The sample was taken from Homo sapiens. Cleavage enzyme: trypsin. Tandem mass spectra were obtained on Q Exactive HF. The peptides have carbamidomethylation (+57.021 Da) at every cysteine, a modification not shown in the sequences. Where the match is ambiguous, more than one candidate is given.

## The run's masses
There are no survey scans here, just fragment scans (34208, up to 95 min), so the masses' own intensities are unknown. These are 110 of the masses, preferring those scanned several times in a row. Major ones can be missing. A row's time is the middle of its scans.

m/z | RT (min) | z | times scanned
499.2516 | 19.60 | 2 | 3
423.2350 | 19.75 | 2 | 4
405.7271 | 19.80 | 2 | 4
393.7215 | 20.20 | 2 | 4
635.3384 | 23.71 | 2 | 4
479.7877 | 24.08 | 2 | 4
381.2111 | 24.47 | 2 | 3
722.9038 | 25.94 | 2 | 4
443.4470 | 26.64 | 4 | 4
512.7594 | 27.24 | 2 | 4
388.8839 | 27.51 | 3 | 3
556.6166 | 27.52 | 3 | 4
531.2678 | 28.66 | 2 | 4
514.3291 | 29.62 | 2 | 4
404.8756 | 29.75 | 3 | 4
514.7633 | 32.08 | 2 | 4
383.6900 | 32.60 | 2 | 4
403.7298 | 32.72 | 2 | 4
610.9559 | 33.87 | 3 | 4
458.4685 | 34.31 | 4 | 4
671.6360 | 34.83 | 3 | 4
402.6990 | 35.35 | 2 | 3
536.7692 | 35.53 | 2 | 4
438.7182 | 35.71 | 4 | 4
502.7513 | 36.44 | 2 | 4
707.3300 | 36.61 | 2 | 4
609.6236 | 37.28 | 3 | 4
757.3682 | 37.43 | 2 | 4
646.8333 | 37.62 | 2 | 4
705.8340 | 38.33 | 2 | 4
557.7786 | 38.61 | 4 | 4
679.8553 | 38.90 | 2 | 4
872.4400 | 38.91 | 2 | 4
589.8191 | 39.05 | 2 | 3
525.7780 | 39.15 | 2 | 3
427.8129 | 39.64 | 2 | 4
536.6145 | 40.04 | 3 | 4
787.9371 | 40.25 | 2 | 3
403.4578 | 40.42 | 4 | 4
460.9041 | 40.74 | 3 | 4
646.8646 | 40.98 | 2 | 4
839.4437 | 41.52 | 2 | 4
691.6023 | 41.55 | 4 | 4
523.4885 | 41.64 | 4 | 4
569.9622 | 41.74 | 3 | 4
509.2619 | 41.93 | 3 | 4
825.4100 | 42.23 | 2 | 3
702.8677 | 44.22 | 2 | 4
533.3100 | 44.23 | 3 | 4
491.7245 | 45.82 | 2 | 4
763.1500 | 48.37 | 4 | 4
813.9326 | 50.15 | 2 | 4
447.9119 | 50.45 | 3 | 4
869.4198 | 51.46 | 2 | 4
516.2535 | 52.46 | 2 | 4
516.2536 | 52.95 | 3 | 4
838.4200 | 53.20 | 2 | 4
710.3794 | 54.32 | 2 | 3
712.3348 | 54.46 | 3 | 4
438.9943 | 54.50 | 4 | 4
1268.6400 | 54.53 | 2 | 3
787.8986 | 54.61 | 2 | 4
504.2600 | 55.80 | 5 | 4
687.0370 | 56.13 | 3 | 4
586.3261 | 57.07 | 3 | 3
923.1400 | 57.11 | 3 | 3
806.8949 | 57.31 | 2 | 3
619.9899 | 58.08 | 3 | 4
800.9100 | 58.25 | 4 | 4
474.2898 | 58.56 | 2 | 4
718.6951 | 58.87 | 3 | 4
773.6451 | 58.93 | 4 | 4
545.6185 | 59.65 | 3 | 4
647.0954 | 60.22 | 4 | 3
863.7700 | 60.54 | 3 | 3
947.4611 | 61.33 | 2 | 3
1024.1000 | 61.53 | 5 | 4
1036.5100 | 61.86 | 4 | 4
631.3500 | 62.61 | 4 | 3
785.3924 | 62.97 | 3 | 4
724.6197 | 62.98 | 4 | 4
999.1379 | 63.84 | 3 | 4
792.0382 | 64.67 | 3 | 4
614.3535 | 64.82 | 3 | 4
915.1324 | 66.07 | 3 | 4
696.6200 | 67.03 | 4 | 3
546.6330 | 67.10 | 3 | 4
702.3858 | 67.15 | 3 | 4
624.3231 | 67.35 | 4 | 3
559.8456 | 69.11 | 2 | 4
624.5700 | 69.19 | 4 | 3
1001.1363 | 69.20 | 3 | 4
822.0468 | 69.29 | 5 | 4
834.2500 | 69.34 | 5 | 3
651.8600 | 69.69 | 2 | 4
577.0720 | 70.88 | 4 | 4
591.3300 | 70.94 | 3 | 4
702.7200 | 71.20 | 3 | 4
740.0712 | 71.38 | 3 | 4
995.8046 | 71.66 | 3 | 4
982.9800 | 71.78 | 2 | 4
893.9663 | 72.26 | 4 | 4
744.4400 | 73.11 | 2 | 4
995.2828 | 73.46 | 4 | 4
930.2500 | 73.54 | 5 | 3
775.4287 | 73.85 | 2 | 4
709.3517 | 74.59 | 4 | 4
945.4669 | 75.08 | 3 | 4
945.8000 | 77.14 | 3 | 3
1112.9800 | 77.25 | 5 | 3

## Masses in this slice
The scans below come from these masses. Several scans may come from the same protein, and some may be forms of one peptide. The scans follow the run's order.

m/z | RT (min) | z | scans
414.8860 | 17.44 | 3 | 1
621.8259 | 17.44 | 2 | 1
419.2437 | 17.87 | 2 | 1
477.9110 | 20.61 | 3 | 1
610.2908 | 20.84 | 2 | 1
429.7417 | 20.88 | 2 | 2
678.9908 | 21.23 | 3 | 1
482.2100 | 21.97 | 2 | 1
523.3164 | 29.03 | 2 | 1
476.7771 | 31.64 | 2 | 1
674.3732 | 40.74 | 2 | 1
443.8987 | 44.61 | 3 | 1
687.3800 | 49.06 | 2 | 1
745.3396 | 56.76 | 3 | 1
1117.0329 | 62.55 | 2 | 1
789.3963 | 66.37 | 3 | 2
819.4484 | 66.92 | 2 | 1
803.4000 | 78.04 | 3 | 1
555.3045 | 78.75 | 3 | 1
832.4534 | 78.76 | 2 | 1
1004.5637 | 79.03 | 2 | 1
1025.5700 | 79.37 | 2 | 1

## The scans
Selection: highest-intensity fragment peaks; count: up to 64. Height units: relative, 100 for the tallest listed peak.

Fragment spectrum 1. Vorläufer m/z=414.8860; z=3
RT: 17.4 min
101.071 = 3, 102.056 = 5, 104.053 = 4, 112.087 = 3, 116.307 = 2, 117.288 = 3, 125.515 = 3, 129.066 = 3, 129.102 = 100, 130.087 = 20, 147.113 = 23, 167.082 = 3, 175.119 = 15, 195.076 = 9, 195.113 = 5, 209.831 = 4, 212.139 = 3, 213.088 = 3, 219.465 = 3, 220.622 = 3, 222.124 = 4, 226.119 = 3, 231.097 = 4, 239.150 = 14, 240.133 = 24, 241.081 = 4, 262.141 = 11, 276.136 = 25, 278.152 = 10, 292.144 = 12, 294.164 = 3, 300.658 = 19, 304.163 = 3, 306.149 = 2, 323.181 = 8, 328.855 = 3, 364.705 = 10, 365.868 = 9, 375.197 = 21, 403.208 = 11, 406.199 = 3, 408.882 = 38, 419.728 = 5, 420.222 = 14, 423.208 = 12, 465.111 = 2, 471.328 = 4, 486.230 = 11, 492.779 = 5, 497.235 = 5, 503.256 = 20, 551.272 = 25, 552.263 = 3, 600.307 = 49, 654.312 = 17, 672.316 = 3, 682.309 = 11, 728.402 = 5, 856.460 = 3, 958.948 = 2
Peptide call: EEKQKPQAER - confident
Labelled peaks:
- y5, 600.307
- p-H2O^3, 408.882
- y3, 375.197
- y4, 503.256
- y5^2, 300.658
- y1, 175.119
- y7-NH3^2, 420.222
- y5-NH3^2, 292.144
- y4-NH3, 486.230
- y6^2, 364.705
- a1, 102.056
- y6, 728.402
- b4-H2O, 497.235
- y8^2, 492.779
- y7-H2O^2, 419.728
- a2, 231.097
- b2-H2O, 241.081
- y7, 856.460
- imm(Q), 101.071
- y2, 304.163
- y8^3, 328.855
- imm(R-NH3), 112.087

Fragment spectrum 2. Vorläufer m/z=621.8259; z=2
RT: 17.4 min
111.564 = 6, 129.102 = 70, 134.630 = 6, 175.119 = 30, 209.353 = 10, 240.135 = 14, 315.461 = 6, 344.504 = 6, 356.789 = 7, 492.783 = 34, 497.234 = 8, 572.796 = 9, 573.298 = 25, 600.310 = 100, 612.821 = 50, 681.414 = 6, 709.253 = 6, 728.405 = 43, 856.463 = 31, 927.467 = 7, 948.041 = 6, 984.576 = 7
The same neutral mass as scan 1, in a different charge state and at about the same time. Recurring here: that scan's y1, y5, y6, y7 and y8^2.
Peptide call: EEKQKPQAER - confident
Labelled peaks:
- y5, 600.310
- p-H2O^2, 612.821
- y6, 728.405
- y8^2, 492.783
- y7, 856.463
- y1, 175.119
- b4-H2O, 497.234

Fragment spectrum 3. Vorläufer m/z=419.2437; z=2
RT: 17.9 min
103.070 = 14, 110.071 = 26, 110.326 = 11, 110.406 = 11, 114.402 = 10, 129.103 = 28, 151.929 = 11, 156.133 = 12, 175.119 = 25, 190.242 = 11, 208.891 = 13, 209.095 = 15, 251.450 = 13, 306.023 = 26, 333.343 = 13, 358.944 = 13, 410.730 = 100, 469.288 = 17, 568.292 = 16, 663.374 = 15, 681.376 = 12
Peptide call: RLQAHGR - probable
Labelled peaks:
- p-NH3^2, 410.730
- imm(H), 110.071
- y1, 175.119
- b4, 469.288
- y5, 568.292
- b6, 663.374
- y6, 681.376

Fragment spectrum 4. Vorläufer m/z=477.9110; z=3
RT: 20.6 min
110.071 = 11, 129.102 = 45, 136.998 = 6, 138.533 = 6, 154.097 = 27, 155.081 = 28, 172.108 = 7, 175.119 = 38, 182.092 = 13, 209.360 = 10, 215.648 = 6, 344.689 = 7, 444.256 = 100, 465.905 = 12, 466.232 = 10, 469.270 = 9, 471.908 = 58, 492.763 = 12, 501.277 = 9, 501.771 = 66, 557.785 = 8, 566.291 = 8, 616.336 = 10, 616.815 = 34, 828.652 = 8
Peptide call: QATEN[Deamidated]AKEEVRR - confident
Labelled peaks:
- y7^2, 444.256
- y8^2, 501.771
- p-H2O^3, 471.908
- y1, 175.119
- y10^2, 616.815
- b2-H2O, 182.092
- y8-H2O^2, 492.763
- y9^2, 566.291
- a2, 172.108
- y5^2, 344.689
- y3^2, 215.648

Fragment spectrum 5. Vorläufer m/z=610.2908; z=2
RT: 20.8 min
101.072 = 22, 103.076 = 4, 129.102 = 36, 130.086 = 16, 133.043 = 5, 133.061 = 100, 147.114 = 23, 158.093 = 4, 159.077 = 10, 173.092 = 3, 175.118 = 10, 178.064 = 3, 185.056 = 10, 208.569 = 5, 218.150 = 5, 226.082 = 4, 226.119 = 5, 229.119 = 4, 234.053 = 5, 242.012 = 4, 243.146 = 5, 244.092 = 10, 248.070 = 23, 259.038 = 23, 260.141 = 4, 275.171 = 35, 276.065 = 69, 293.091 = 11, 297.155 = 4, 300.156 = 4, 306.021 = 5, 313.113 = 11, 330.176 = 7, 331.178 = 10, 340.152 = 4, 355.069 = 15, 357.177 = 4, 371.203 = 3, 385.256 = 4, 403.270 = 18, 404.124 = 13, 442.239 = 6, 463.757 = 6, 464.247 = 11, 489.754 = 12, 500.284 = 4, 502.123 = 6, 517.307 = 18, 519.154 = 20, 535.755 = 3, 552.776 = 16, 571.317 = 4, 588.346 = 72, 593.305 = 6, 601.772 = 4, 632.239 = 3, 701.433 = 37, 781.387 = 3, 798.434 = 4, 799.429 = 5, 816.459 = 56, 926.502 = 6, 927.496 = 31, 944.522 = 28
Peptide call: DCQDIANKGAK - confident
Labelled peaks:
- y6, 588.346
- b2, 276.065
- y8, 816.459
- y7, 701.433
- y1-H2O, 129.102
- y3, 275.171
- y9-NH3, 927.496
- y9, 944.522
- a2, 248.070
- y1, 147.114
- imm(Q), 101.072
- b4, 519.154
- y4, 403.270
- y5, 517.307
- y1-NH3, 130.086
- y10^2, 552.776
- b3, 404.124
- y9-NH3^2, 464.247
- internal-QD, 244.092
- y9-H2O^2, 463.757
- y9-H2O, 926.502
- b4-NH3, 502.123
- imm(C(cam)), 133.043
- internal-NK, 243.146
- y2, 218.150
- y8-NH3, 799.429
- p-NH3^2, 601.772
- y8-H2O, 798.434
- internal-DIA, 300.156
- internal-QDI, 357.177
- y6-NH3, 571.317
- y5-NH3, 500.284
- y4-H2O, 385.256
- internal-DI, 229.119
- b5, 632.239
- internal-ANKG, 371.203

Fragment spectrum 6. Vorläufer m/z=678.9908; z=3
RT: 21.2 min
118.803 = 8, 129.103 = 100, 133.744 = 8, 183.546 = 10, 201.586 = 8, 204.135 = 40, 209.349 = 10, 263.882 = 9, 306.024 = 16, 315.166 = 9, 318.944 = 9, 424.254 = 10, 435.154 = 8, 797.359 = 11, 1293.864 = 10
Peptide call: KEGPIPPDAQNPDM[Oxidation]SFFK isolated at M+1 - unlikely or KEGPIPPDAQN[Deamidated]PDM[Oxidation]SFFK - unlikely
The 1 Da shift has two readings: isotope or deamidation.
Labelled peaks for the first candidate:
- y1-H2O, 129.103
- b15^2, 797.359
- b3, 315.166

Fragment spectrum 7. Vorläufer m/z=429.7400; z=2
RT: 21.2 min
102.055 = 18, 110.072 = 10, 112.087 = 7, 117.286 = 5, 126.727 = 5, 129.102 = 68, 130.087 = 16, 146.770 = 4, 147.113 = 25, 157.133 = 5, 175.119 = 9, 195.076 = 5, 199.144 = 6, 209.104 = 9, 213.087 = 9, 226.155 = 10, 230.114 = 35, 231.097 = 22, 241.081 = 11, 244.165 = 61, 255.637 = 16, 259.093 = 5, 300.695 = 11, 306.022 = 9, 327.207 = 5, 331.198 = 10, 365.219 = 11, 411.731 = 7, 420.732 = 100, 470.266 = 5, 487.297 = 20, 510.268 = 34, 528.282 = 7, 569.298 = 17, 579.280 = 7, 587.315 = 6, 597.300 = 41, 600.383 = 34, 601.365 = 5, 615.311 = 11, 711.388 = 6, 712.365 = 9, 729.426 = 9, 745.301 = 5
Peptide call: EELRSPK - confident
Labelled peaks:
- p-H2O^2, 420.732
- y1-H2O, 129.102
- y2, 244.165
- b5-H2O, 597.300
- y5, 600.383
- b4-H2O, 510.268
- y1, 147.113
- a2, 231.097
- y4, 487.297
- a1, 102.055
- b4-H2O^2, 255.637
- y1-NH3, 130.087
- y5^2, 300.695
- y6^2, 365.219
- b5, 615.311
- b2-H2O, 241.081
- y3, 331.198
- y2-H2O, 226.155
- y6, 729.426
- b6, 712.365
- imm(R-NH3), 112.087
- b4, 528.282
- a5, 587.315
- y4-NH3, 470.266
- b2, 259.093

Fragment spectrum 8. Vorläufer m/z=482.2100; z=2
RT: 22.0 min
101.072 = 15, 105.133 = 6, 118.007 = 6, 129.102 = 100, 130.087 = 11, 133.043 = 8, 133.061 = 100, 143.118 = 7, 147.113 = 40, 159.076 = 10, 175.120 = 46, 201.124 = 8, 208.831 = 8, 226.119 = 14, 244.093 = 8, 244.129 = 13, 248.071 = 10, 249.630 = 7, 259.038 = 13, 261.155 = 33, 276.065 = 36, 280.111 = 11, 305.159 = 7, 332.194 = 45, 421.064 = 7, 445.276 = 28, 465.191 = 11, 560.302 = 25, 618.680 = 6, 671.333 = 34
Compared with scan 5, the neutral mass is about 256.16 Da lighter. The peaks in common include that scan's b2 and y1. Shifted by that mass: that scan's y6 to 332.194 (y3 here), y7 to 445.276 (y4 here), y8 to 560.302 (y5 here).
Peptide call: DCQDIANK - probable
Labelled peaks:
- y1-H2O, 129.102
- y3, 332.194
- y1, 147.113
- b2, 276.065
- y6-NH3, 671.333
- y2, 261.155
- y4, 445.276
- y5, 560.302
- imm(Q), 101.072
- y2-NH3, 244.129
- y1-NH3, 130.087
- a2, 248.071
- internal-QD, 244.093
- imm(C(cam)), 133.043

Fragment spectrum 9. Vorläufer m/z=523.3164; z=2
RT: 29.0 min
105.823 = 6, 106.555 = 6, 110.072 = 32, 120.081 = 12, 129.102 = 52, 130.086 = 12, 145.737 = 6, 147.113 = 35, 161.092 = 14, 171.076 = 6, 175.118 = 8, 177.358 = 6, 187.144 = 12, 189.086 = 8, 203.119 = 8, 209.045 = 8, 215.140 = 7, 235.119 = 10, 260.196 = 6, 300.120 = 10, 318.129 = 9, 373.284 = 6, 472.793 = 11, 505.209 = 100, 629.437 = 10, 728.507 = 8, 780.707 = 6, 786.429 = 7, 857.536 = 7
Peptide call: TSEVKQLIK - confident
Labelled peaks:
- y1-H2O, 129.102
- y1, 147.113
- a2, 161.092
- y1-NH3, 130.086
- y8^2, 472.793
- b3-H2O, 300.120
- y5, 629.437
- b3, 318.129
- b2, 189.086
- y6, 728.507
- y7, 857.536
- b7, 786.429
- y2, 260.196
- y3, 373.284
- b2-H2O, 171.076

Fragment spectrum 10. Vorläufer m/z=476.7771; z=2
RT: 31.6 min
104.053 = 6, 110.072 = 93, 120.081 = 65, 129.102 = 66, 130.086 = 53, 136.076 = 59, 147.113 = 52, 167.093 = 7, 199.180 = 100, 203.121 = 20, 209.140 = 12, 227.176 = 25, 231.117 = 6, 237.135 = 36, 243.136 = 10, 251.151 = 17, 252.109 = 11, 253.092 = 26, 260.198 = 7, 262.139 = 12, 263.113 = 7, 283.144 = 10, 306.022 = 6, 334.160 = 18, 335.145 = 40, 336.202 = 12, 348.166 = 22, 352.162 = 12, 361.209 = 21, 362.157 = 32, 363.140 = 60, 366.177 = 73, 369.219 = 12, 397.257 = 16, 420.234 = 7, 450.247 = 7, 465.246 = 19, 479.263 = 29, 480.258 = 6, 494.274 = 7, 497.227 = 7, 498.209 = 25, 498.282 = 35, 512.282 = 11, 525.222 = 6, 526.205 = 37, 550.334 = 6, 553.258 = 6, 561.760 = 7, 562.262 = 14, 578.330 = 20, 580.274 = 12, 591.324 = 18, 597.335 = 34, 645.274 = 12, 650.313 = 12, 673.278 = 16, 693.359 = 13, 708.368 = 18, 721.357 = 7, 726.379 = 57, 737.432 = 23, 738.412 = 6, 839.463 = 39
Peptide call: ILEVHVDK - probable
Labelled peaks:
- a2, 199.180
- imm(H), 110.072
- internal-EVH, 366.177
- y1-H2O, 129.102
- y6, 726.379
- y1-NH3, 130.086
- y1, 147.113
- y7, 839.463
- y5, 597.335
- internal-LEVH, 479.263
- b2, 227.176
- internal-EVH-H2O, 348.166
- y3, 361.209
- internal-EVHV, 465.246
- y6-H2O, 708.368
- y2, 262.139
- internal-HVD, 352.162
- internal-VHV, 336.202
- y7^2, 420.234
- y4-H2O, 480.258

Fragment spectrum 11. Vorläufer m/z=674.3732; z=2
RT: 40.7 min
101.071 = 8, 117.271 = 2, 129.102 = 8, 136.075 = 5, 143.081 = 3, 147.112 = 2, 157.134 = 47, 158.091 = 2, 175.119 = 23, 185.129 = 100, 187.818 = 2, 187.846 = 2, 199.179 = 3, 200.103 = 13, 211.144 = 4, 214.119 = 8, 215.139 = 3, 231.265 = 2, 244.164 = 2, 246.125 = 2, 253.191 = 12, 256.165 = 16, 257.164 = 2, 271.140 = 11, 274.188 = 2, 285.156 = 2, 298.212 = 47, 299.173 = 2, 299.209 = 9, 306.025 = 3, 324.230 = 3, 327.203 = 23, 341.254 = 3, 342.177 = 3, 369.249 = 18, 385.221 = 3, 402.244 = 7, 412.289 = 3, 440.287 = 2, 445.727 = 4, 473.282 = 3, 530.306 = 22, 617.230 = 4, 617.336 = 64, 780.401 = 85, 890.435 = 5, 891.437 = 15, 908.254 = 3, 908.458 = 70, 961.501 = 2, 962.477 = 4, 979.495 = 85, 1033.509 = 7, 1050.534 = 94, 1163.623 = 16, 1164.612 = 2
Peptide call: ALIAAQYSGAQVR - confident
Labelled peaks:
- b2, 185.129
- y10, 1050.534
- y9, 979.495
- y7, 780.401
- y8, 908.458
- y6, 617.336
- a2, 157.134
- b3, 298.212
- y1, 175.119
- y5, 530.306
- b4, 369.249
- internal-IAA, 256.165
- y11, 1163.623
- y8-NH3, 891.437
- internal-AQ, 200.103
- internal-AAQ, 271.140
- imm(Q), 101.071
- y3, 402.244
- y10-NH3, 1033.509
- imm(Y), 136.075
- y8-H2O^2, 445.727
- y9-NH3, 962.477
- y4, 473.282
- y3-NH3, 385.221
- internal-AA, 143.081
- a4, 341.254
- a5, 412.289
- y2, 274.188
- b5, 440.287
- y2-NH3, 257.164
- internal-AQV, 299.173
- y1-NH3, 158.091

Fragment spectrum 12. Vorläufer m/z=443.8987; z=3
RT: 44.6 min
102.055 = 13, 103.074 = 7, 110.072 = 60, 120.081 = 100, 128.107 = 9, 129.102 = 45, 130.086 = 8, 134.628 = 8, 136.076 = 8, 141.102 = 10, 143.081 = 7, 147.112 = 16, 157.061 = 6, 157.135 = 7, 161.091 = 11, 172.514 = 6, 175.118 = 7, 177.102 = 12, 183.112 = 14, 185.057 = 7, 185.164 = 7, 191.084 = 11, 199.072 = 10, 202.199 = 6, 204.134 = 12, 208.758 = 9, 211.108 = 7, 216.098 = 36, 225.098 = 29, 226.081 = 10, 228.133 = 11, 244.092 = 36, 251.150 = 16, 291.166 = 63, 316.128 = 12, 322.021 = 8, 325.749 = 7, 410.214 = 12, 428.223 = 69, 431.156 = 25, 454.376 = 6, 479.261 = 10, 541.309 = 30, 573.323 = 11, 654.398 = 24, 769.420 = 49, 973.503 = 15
Peptide call: INEGFDLLHSGK - confident
Labelled peaks:
- imm(F), 120.081
- y4, 428.223
- y3, 291.166
- imm(H), 110.072
- y7, 769.420
- y1-H2O, 129.102
- internal-NE, 244.092
- internal-NE-CO, 216.098
- y5, 541.309
- internal-HS, 225.098
- y6, 654.398
- y1, 147.112
- internal-LH, 251.150
- y9, 973.503
- imm(E), 102.055
- y4-H2O, 410.214
- y2, 204.134
- b2, 228.133
- internal-NE-H2O, 226.081
- internal-DLLH, 479.261
- y1-NH3, 130.086
- b2-NH3, 211.108

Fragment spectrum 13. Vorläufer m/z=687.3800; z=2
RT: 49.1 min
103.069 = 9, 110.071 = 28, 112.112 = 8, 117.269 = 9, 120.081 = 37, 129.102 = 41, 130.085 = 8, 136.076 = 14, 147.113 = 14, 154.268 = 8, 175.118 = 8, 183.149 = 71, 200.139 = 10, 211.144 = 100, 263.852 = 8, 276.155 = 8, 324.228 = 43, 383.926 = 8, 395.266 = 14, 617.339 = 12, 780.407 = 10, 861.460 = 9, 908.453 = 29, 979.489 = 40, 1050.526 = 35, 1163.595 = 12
Relative to scan 11, this peptide measures about 26.01 Da heavier. The peaks in common include that scan's y1, y6, y7, y8, y9 and y10. Moved by the same mass: that scan's b2 to 211.144, b3 to 324.228, b4 to 395.266.
Peptide call: [Delta:H(2)C(2)]-ALIAAQYSGAQVR - probable
Labelled peaks:
- b2, 211.144
- a2, 183.149
- b3, 324.228
- y9, 979.489
- y10, 1050.526
- y8, 908.453
- imm(Y), 136.076
- b4, 395.266
- y6, 617.339
- y11, 1163.595
- y7, 780.407
- y1, 175.118

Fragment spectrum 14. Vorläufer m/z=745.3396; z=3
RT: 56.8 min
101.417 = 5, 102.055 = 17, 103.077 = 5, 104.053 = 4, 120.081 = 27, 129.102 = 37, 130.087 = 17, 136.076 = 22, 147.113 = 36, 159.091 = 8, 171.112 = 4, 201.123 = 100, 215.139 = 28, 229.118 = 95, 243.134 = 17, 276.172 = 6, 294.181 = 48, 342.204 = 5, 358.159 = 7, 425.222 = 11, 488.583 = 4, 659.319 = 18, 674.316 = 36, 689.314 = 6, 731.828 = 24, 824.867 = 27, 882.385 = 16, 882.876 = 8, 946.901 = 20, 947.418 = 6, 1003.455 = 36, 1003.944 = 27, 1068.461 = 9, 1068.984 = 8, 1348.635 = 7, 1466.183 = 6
Peptide call: VELEDWN[Deamidated]GRTSTADYAMFK - probable
Labelled peaks:
- a2, 201.123
- b2, 229.118
- y2, 294.181
- y1-H2O, 129.102
- y12^2, 674.316
- y17^2, 1003.455
- y1, 147.113
- internal-EL-CO, 215.139
- imm(F), 120.081
- y14^2, 824.867
- y13^2, 731.828
- imm(Y), 136.076
- y16^2, 946.901
- y5, 659.319
- internal-EL, 243.134
- imm(E), 102.055
- y1-NH3, 130.087
- y15^2, 882.385
- y3, 425.222
- imm(W), 159.091
- internal-LED, 358.159
- y2-H2O, 276.172
- b3, 342.204
- imm(M), 104.053

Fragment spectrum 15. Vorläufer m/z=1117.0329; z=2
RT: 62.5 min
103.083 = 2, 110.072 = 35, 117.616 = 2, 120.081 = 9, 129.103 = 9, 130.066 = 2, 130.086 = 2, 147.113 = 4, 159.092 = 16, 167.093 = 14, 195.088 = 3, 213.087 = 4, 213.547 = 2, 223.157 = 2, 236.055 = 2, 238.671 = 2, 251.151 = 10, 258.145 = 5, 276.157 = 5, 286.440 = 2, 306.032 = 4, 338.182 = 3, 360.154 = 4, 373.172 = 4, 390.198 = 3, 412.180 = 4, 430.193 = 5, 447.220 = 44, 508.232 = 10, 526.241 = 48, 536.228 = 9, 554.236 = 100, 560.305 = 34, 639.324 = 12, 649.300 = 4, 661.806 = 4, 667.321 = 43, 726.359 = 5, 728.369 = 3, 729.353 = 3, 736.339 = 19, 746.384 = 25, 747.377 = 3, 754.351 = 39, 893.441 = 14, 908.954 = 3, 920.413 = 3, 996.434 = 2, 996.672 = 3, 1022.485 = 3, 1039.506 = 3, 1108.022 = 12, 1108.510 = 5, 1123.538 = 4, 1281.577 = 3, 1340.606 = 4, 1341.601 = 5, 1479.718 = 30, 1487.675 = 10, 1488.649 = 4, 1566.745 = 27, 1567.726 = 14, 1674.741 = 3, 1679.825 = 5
Peptide call: [Delta:H(2)C(2)]-EGFGHLSPTGTTEFWLGNEK - probable
Labelled peaks:
- b5, 554.236
- a5, 526.241
- y4, 447.220
- b6, 667.321
- b7, 754.351
- imm(H), 110.072
- y5, 560.305
- y13, 1479.718
- y14, 1566.745
- y6, 746.384
- b7-H2O, 736.339
- imm(W), 159.092
- internal-GH-CO, 167.093
- y7, 893.441
- a6, 639.324
- p-H2O^2, 1108.022
- internal-HL, 251.151
- b14, 1487.675
- b5-H2O, 536.228
- imm(F), 120.081
- y1-H2O, 129.103
- y15, 1679.825
- y2-H2O, 258.145
- p-NH3^2, 1108.510
- y4-NH3, 430.193
- y2, 276.157
- b13 isotope, 1341.601
- a7, 726.359
- b13, 1340.606
- b2, 213.087
- b6-H2O, 649.300
- y1, 147.113
- b13-H2O^2, 661.806
- b3, 360.154
- y9, 1123.538
- y3-NH3, 373.172
- y16^2, 908.954
- y6-NH3, 729.353
- y8, 1022.485
- y19^2, 1039.506
- internal-HLS, 338.182
- y6-H2O, 728.369
- y3, 390.198
- internal-GH, 195.088
- internal-HL-CO, 223.157
- y1-NH3, 130.086

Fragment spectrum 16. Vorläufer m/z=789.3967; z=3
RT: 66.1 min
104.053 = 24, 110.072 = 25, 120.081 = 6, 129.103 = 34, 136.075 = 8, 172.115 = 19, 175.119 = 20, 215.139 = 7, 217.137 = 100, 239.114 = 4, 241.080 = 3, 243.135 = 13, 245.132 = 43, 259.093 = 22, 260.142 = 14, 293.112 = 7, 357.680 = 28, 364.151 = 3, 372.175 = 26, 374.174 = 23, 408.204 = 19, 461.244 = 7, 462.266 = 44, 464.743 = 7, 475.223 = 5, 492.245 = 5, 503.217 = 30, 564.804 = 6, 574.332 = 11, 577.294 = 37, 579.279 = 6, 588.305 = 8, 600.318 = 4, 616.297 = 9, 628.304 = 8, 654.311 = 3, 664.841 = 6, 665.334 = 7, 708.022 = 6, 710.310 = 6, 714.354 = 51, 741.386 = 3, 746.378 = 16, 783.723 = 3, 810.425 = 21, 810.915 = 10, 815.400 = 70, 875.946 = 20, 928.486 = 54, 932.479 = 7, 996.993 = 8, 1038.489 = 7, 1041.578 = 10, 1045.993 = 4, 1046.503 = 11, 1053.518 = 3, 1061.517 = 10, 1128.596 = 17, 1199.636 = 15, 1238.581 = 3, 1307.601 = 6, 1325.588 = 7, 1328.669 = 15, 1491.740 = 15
Peptide call: MLEEIMKYEASILTHDSSIR - confident
Labelled peaks:
- a2, 217.137
- y7, 815.400
- y8, 928.486
- y6, 714.354
- y4, 462.266
- b2, 245.132
- y5, 577.294
- b4, 503.217
- y6^2, 357.680
- internal-LEE, 372.175
- imm(H), 110.072
- imm(M), 104.053
- b3, 374.174
- internal-EE, 259.093
- y14^2, 810.425
- y1, 175.119
- y15^2, 875.946
- y7^2, 408.204
- y10, 1128.596
- y13^2, 746.378
- y13, 1491.740
- y12, 1328.669
- y11, 1199.636
- internal-MK, 260.142
- internal-LE, 243.135
- y9, 1041.578
- y18^2, 1061.517
- b5, 616.297
- imm(Y), 136.075
- y17^2, 996.993
- a5, 588.305
- y8^2, 464.743
- b11, 1325.588
- internal-LT, 215.139
- internal-YE, 293.112
- b8, 1038.489
- y16^2, 932.479
- y12^2, 664.841
- y18^3, 708.022
- b11-H2O, 1307.601
- y10^2, 564.804
- internal-KYEA, 492.245
- a4, 475.223
- y11^2, 600.318
- internal-TH, 239.114
- internal-EE-H2O, 241.080
- b11-H2O^2, 654.311
- internal-YEA, 364.151
- b10, 1238.581
- p-NH3^3, 783.723

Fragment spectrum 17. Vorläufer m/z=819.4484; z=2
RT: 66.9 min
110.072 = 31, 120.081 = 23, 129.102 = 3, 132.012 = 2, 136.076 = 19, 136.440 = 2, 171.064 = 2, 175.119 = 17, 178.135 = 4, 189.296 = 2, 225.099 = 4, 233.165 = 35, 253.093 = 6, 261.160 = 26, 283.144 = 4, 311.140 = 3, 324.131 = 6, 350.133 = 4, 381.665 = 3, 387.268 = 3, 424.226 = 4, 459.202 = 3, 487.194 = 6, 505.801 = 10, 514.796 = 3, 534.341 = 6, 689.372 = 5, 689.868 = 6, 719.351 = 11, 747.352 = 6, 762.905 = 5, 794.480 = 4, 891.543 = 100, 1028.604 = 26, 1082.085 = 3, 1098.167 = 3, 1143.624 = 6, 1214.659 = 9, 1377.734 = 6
Peptide call: LFYADHPFIFLVR - confident
Labelled peaks:
- y7, 891.543
- a2, 233.165
- imm(H), 110.072
- y8, 1028.604
- b2, 261.160
- imm(F), 120.081
- imm(Y), 136.076
- y1, 175.119
- a6, 719.351
- y10, 1214.659
- y9, 1143.624
- internal-DH, 253.093
- y11^2 isotope, 689.868
- internal-ADH, 324.131
- b6, 747.352
- y4, 534.341
- y11, 1377.734
- internal-YADH, 487.194
- y12^2, 762.905
- y11^2, 689.372
- internal-DH-CO, 225.099
- y6, 794.480
- internal-FY-CO, 283.144
- b3, 424.226
- internal-YAD, 350.133
- internal-FY, 311.140
- y8^2, 514.796
- y3, 387.268

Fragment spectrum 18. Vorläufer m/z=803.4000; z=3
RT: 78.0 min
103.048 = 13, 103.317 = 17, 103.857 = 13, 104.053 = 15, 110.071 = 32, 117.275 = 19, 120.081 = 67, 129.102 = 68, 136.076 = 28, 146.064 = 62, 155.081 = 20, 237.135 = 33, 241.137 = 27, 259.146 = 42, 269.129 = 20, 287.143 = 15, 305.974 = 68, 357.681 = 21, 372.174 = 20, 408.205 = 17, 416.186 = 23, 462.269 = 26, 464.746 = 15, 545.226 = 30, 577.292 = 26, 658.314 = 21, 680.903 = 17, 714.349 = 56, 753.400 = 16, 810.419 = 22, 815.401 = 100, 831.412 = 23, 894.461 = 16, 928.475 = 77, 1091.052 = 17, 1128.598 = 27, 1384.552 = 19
Relative to scan 16, this peptide measures about 42.01 Da heavier. Shared peaks include that scan's y6, y6^2, y7, y7^2, y8, y8^2, y10 and y14^2. Moved by the same mass: that scan's b2 to 287.143, b3 to 416.186, b4 to 545.226, b5 to 658.314.
Peptide call: [Acetyl]-MLEEIMKYEASILTHDSSIR - probable
Labelled peaks:
- y7, 815.401
- y8, 928.475
- a1, 146.064
- y6, 714.349
- a2, 259.146
- imm(H), 110.071
- b4, 545.226
- imm(Y), 136.076
- y10, 1128.598
- y4, 462.269
- y5, 577.292
- b3, 416.186
- y14^2, 810.419
- y6^2, 357.681
- b5, 658.314
- internal-LEE, 372.174
- b2-H2O, 269.129
- y7^2, 408.205
- y8^2, 464.746
- b2, 287.143
- imm(M), 104.053

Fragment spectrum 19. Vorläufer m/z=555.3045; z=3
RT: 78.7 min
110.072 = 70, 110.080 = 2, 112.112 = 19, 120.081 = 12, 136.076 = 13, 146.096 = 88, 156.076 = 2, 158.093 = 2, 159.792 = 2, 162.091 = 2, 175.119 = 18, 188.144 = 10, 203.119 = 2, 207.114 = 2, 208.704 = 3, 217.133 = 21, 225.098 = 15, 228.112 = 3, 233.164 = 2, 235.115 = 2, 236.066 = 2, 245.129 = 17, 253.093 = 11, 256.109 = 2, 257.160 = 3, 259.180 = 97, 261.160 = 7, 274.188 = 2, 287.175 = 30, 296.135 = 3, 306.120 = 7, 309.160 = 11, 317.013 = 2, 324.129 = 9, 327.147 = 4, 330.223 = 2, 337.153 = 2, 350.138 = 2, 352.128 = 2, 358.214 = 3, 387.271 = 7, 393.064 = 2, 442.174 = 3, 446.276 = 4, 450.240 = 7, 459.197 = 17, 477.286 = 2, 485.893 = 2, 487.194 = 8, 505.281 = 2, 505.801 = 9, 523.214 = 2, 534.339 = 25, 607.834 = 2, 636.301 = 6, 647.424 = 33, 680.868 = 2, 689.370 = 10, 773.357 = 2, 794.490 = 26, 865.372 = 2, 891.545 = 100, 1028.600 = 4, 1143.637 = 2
Against scan 17, the neutral mass is about 26.01 Da heavier. Shared peaks include scan 17's y1, y3, y4, y6, y7, y8, y9 and y11^2. Shifted by that mass: that scan's b2 to 287.175, b3 to 450.240, b6 to 773.357.
Peptide call: [Delta:H(2)C(2)]-LFYADHPFIFLVR - probable
Labelled peaks:
- y7, 891.545
- a2, 259.180
- imm(H), 110.072
- y5, 647.424
- b2, 287.175
- y6, 794.490
- y4, 534.339
- internal-PF-CO, 217.133
- a1, 112.112
- y1, 175.119
- internal-PF, 245.129
- internal-DH-CO, 225.098
- imm(Y), 136.076
- imm(F), 120.081
- internal-DH, 253.093
- y11^2, 689.370
- internal-ADH, 324.129
- internal-YADH, 487.194
- internal-FI, 261.160
- b3, 450.240
- y3, 387.271
- b5, 636.301
- y7^2, 446.276
- y8, 1028.600
- internal-PFI, 358.214
- y2-NH3, 257.160
- internal-FI-CO, 233.164
- y10^2, 607.834
- y2, 274.188
- y9, 1143.637
- b6, 773.357
- internal-PFIF, 505.281
- y1-NH3, 158.093

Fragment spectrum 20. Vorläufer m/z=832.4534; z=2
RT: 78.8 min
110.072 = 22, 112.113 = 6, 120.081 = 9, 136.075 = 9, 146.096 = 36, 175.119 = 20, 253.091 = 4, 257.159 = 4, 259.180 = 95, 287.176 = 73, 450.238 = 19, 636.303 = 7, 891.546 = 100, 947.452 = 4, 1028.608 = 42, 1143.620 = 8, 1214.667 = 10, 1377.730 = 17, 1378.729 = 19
The same neutral mass as scan 19, in a different charge state and at about the same time. Recurring here: that scan's b2, b3, b5, y1, y7 and y8.
Peptide call: [Delta:H(2)C(2)]-LFYADHPFIFLVR - probable
Labelled peaks:
- y7, 891.546
- a2, 259.180
- b2, 287.176
- y8, 1028.608
- imm(H), 110.072
- y1, 175.119
- y11 isotope, 1378.729
- b3, 450.238
- y11, 1377.730
- y10, 1214.667
- imm(F), 120.081
- imm(Y), 136.075
- b5, 636.303
- a1, 112.113
- internal-DH, 253.091
- y2-NH3, 257.159

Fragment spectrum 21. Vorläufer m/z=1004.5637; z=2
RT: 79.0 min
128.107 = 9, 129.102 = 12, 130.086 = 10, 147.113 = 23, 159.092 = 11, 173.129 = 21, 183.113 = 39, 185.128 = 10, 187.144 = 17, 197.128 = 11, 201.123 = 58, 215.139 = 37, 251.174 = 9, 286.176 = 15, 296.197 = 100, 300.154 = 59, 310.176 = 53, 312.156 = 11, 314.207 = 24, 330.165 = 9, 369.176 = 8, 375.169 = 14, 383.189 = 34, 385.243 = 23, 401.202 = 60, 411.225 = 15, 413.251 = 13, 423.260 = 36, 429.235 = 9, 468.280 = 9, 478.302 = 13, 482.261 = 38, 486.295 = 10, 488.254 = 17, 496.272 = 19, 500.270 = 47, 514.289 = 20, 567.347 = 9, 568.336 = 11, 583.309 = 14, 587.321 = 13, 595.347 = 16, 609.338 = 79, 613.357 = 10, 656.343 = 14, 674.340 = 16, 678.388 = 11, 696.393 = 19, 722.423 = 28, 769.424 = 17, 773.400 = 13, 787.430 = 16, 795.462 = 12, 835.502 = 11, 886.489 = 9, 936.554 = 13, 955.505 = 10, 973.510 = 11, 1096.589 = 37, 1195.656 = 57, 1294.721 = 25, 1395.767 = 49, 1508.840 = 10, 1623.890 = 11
Peptide call: VTLADITVVCTLLWLYK - confident
Labelled peaks:
- b3-H2O, 296.197
- y4, 609.338
- internal-TLAD, 401.202
- internal-LAD, 300.154
- b2, 201.123
- y9, 1195.656
- y2, 310.176
- y11, 1395.767
- b5, 500.270
- b2-H2O, 183.113
- b5-H2O, 482.261
- y8, 1096.589
- internal-TL, 215.139
- y3, 423.260
- y5, 722.423
- y10, 1294.721
- b3, 314.207
- y1, 147.113
- b4, 385.243
- a2, 173.129
- b7-H2O, 696.393
- internal-TL-CO, 187.144
- internal-CTLL, 488.254
- b6-H2O, 595.347
- internal-TLA, 286.176
- internal-CTL, 375.169
- y7, 936.554
- internal-LLW, 413.251
- y1-H2O, 129.102
- b8-H2O, 795.462
- y13, 1623.890
- y6, 835.502
- internal-TL-H2O, 197.128
- imm(W), 159.092
- internal-DIT-H2O, 312.156
- internal-LA, 185.128
- y12, 1508.840
- y1-NH3, 130.086
- b6, 613.357
- internal-DITV, 429.235
- internal-DIT, 330.165

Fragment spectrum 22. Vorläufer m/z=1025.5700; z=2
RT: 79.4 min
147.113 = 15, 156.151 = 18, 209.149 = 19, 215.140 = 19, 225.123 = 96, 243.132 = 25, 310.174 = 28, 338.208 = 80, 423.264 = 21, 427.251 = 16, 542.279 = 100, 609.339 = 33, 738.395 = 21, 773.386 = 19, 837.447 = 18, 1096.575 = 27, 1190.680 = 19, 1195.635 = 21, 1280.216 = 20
Relative to scan 21, this peptide measures about 42.01 Da heavier. Recurring here: scan 21's y1, y2, y3, y4, y8 and y9. Shifted by that mass: that scan's b2 to 243.132, b4 to 427.251, b5 to 542.279.
Peptide call: [Acetyl]-VTLADITVVCTLLWLYK - probable
Labelled peaks:
- b5, 542.279
- b2-H2O, 225.123
- b3-H2O, 338.208
- y4, 609.339
- y2, 310.174
- y8, 1096.575
- b2, 243.132
- b7-H2O, 738.395
- y9, 1195.635
- y3, 423.264
- a2, 215.140
- b4, 427.251
- y1, 147.113

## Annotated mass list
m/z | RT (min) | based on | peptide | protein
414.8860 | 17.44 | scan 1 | EEKQKPQAER | EEF1G
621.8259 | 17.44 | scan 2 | EEKQKPQAER | EEF1G
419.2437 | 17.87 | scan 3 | RLQAHGR | ACOT2 (or a close relative)
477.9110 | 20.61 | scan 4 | QATEN[Deamidated]AKEEVRR | EEF1G
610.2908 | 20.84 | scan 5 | DCQDIANKGAK | FGG
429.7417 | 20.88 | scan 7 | EELRSPK | SERPINH1
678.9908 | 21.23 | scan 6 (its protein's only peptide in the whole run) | KEGPIPPDAQNPDM[Oxidation]SFFK isolated at M+1 (only a guess) | F8, if the peptide is right (rests on one peptide)
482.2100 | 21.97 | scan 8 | DCQDIANK | FGG
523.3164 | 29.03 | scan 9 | TSEVKQLIK | FGG
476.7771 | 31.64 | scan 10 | ILEVHVDK | -
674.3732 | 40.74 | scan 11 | ALIAAQYSGAQVR | EEF1G
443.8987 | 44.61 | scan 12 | INEGFDLLHSGK | ADH1B (or a close relative)
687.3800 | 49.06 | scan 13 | [Delta:H(2)C(2)]-ALIAAQYSGAQVR | EEF1G
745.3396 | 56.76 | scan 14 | VELEDWN[Deamidated]GRTSTADYAMFK | FGG
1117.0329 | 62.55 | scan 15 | [Delta:H(2)C(2)]-EGFGHLSPTGTTEFWLGNEK | FGG
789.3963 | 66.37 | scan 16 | MLEEIMKYEASILTHDSSIR | FGG
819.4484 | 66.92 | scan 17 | LFYADHPFIFLVR | SERPINH1
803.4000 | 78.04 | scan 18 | [Acetyl]-MLEEIMKYEASILTHDSSIR | FGG
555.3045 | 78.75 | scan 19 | [Delta:H(2)C(2)]-LFYADHPFIFLVR | SERPINH1
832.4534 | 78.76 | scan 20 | [Delta:H(2)C(2)]-LFYADHPFIFLVR | SERPINH1
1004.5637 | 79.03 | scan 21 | VTLADITVVCTLLWLYK | EEF1G
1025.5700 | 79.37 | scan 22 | [Acetyl]-VTLADITVVCTLLWLYK | EEF1G

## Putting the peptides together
- Scans 1, 2, 4, 11, 13, 21 and 22: 4 peptides of Elongation factor 1-gamma (EEF1G, P26641). These scans cover residues 18-30, 126-137, 157-173 and 239-248 of its 437 residues.
- Scans 5, 8, 9, 14, 15, 16 and 18: 6 peptides of Fibrinogen gamma chain (FGG, P02679). These scans cover residues 80-88, 115-134, 178-188, 239-258 and 274-292 of its 453 residues.
- Scans 7, 17, 19 and 20: 2 peptides of Serpin H1 (SERPINH1, P50454). These scans cover residues 374-393 of its 418 residues.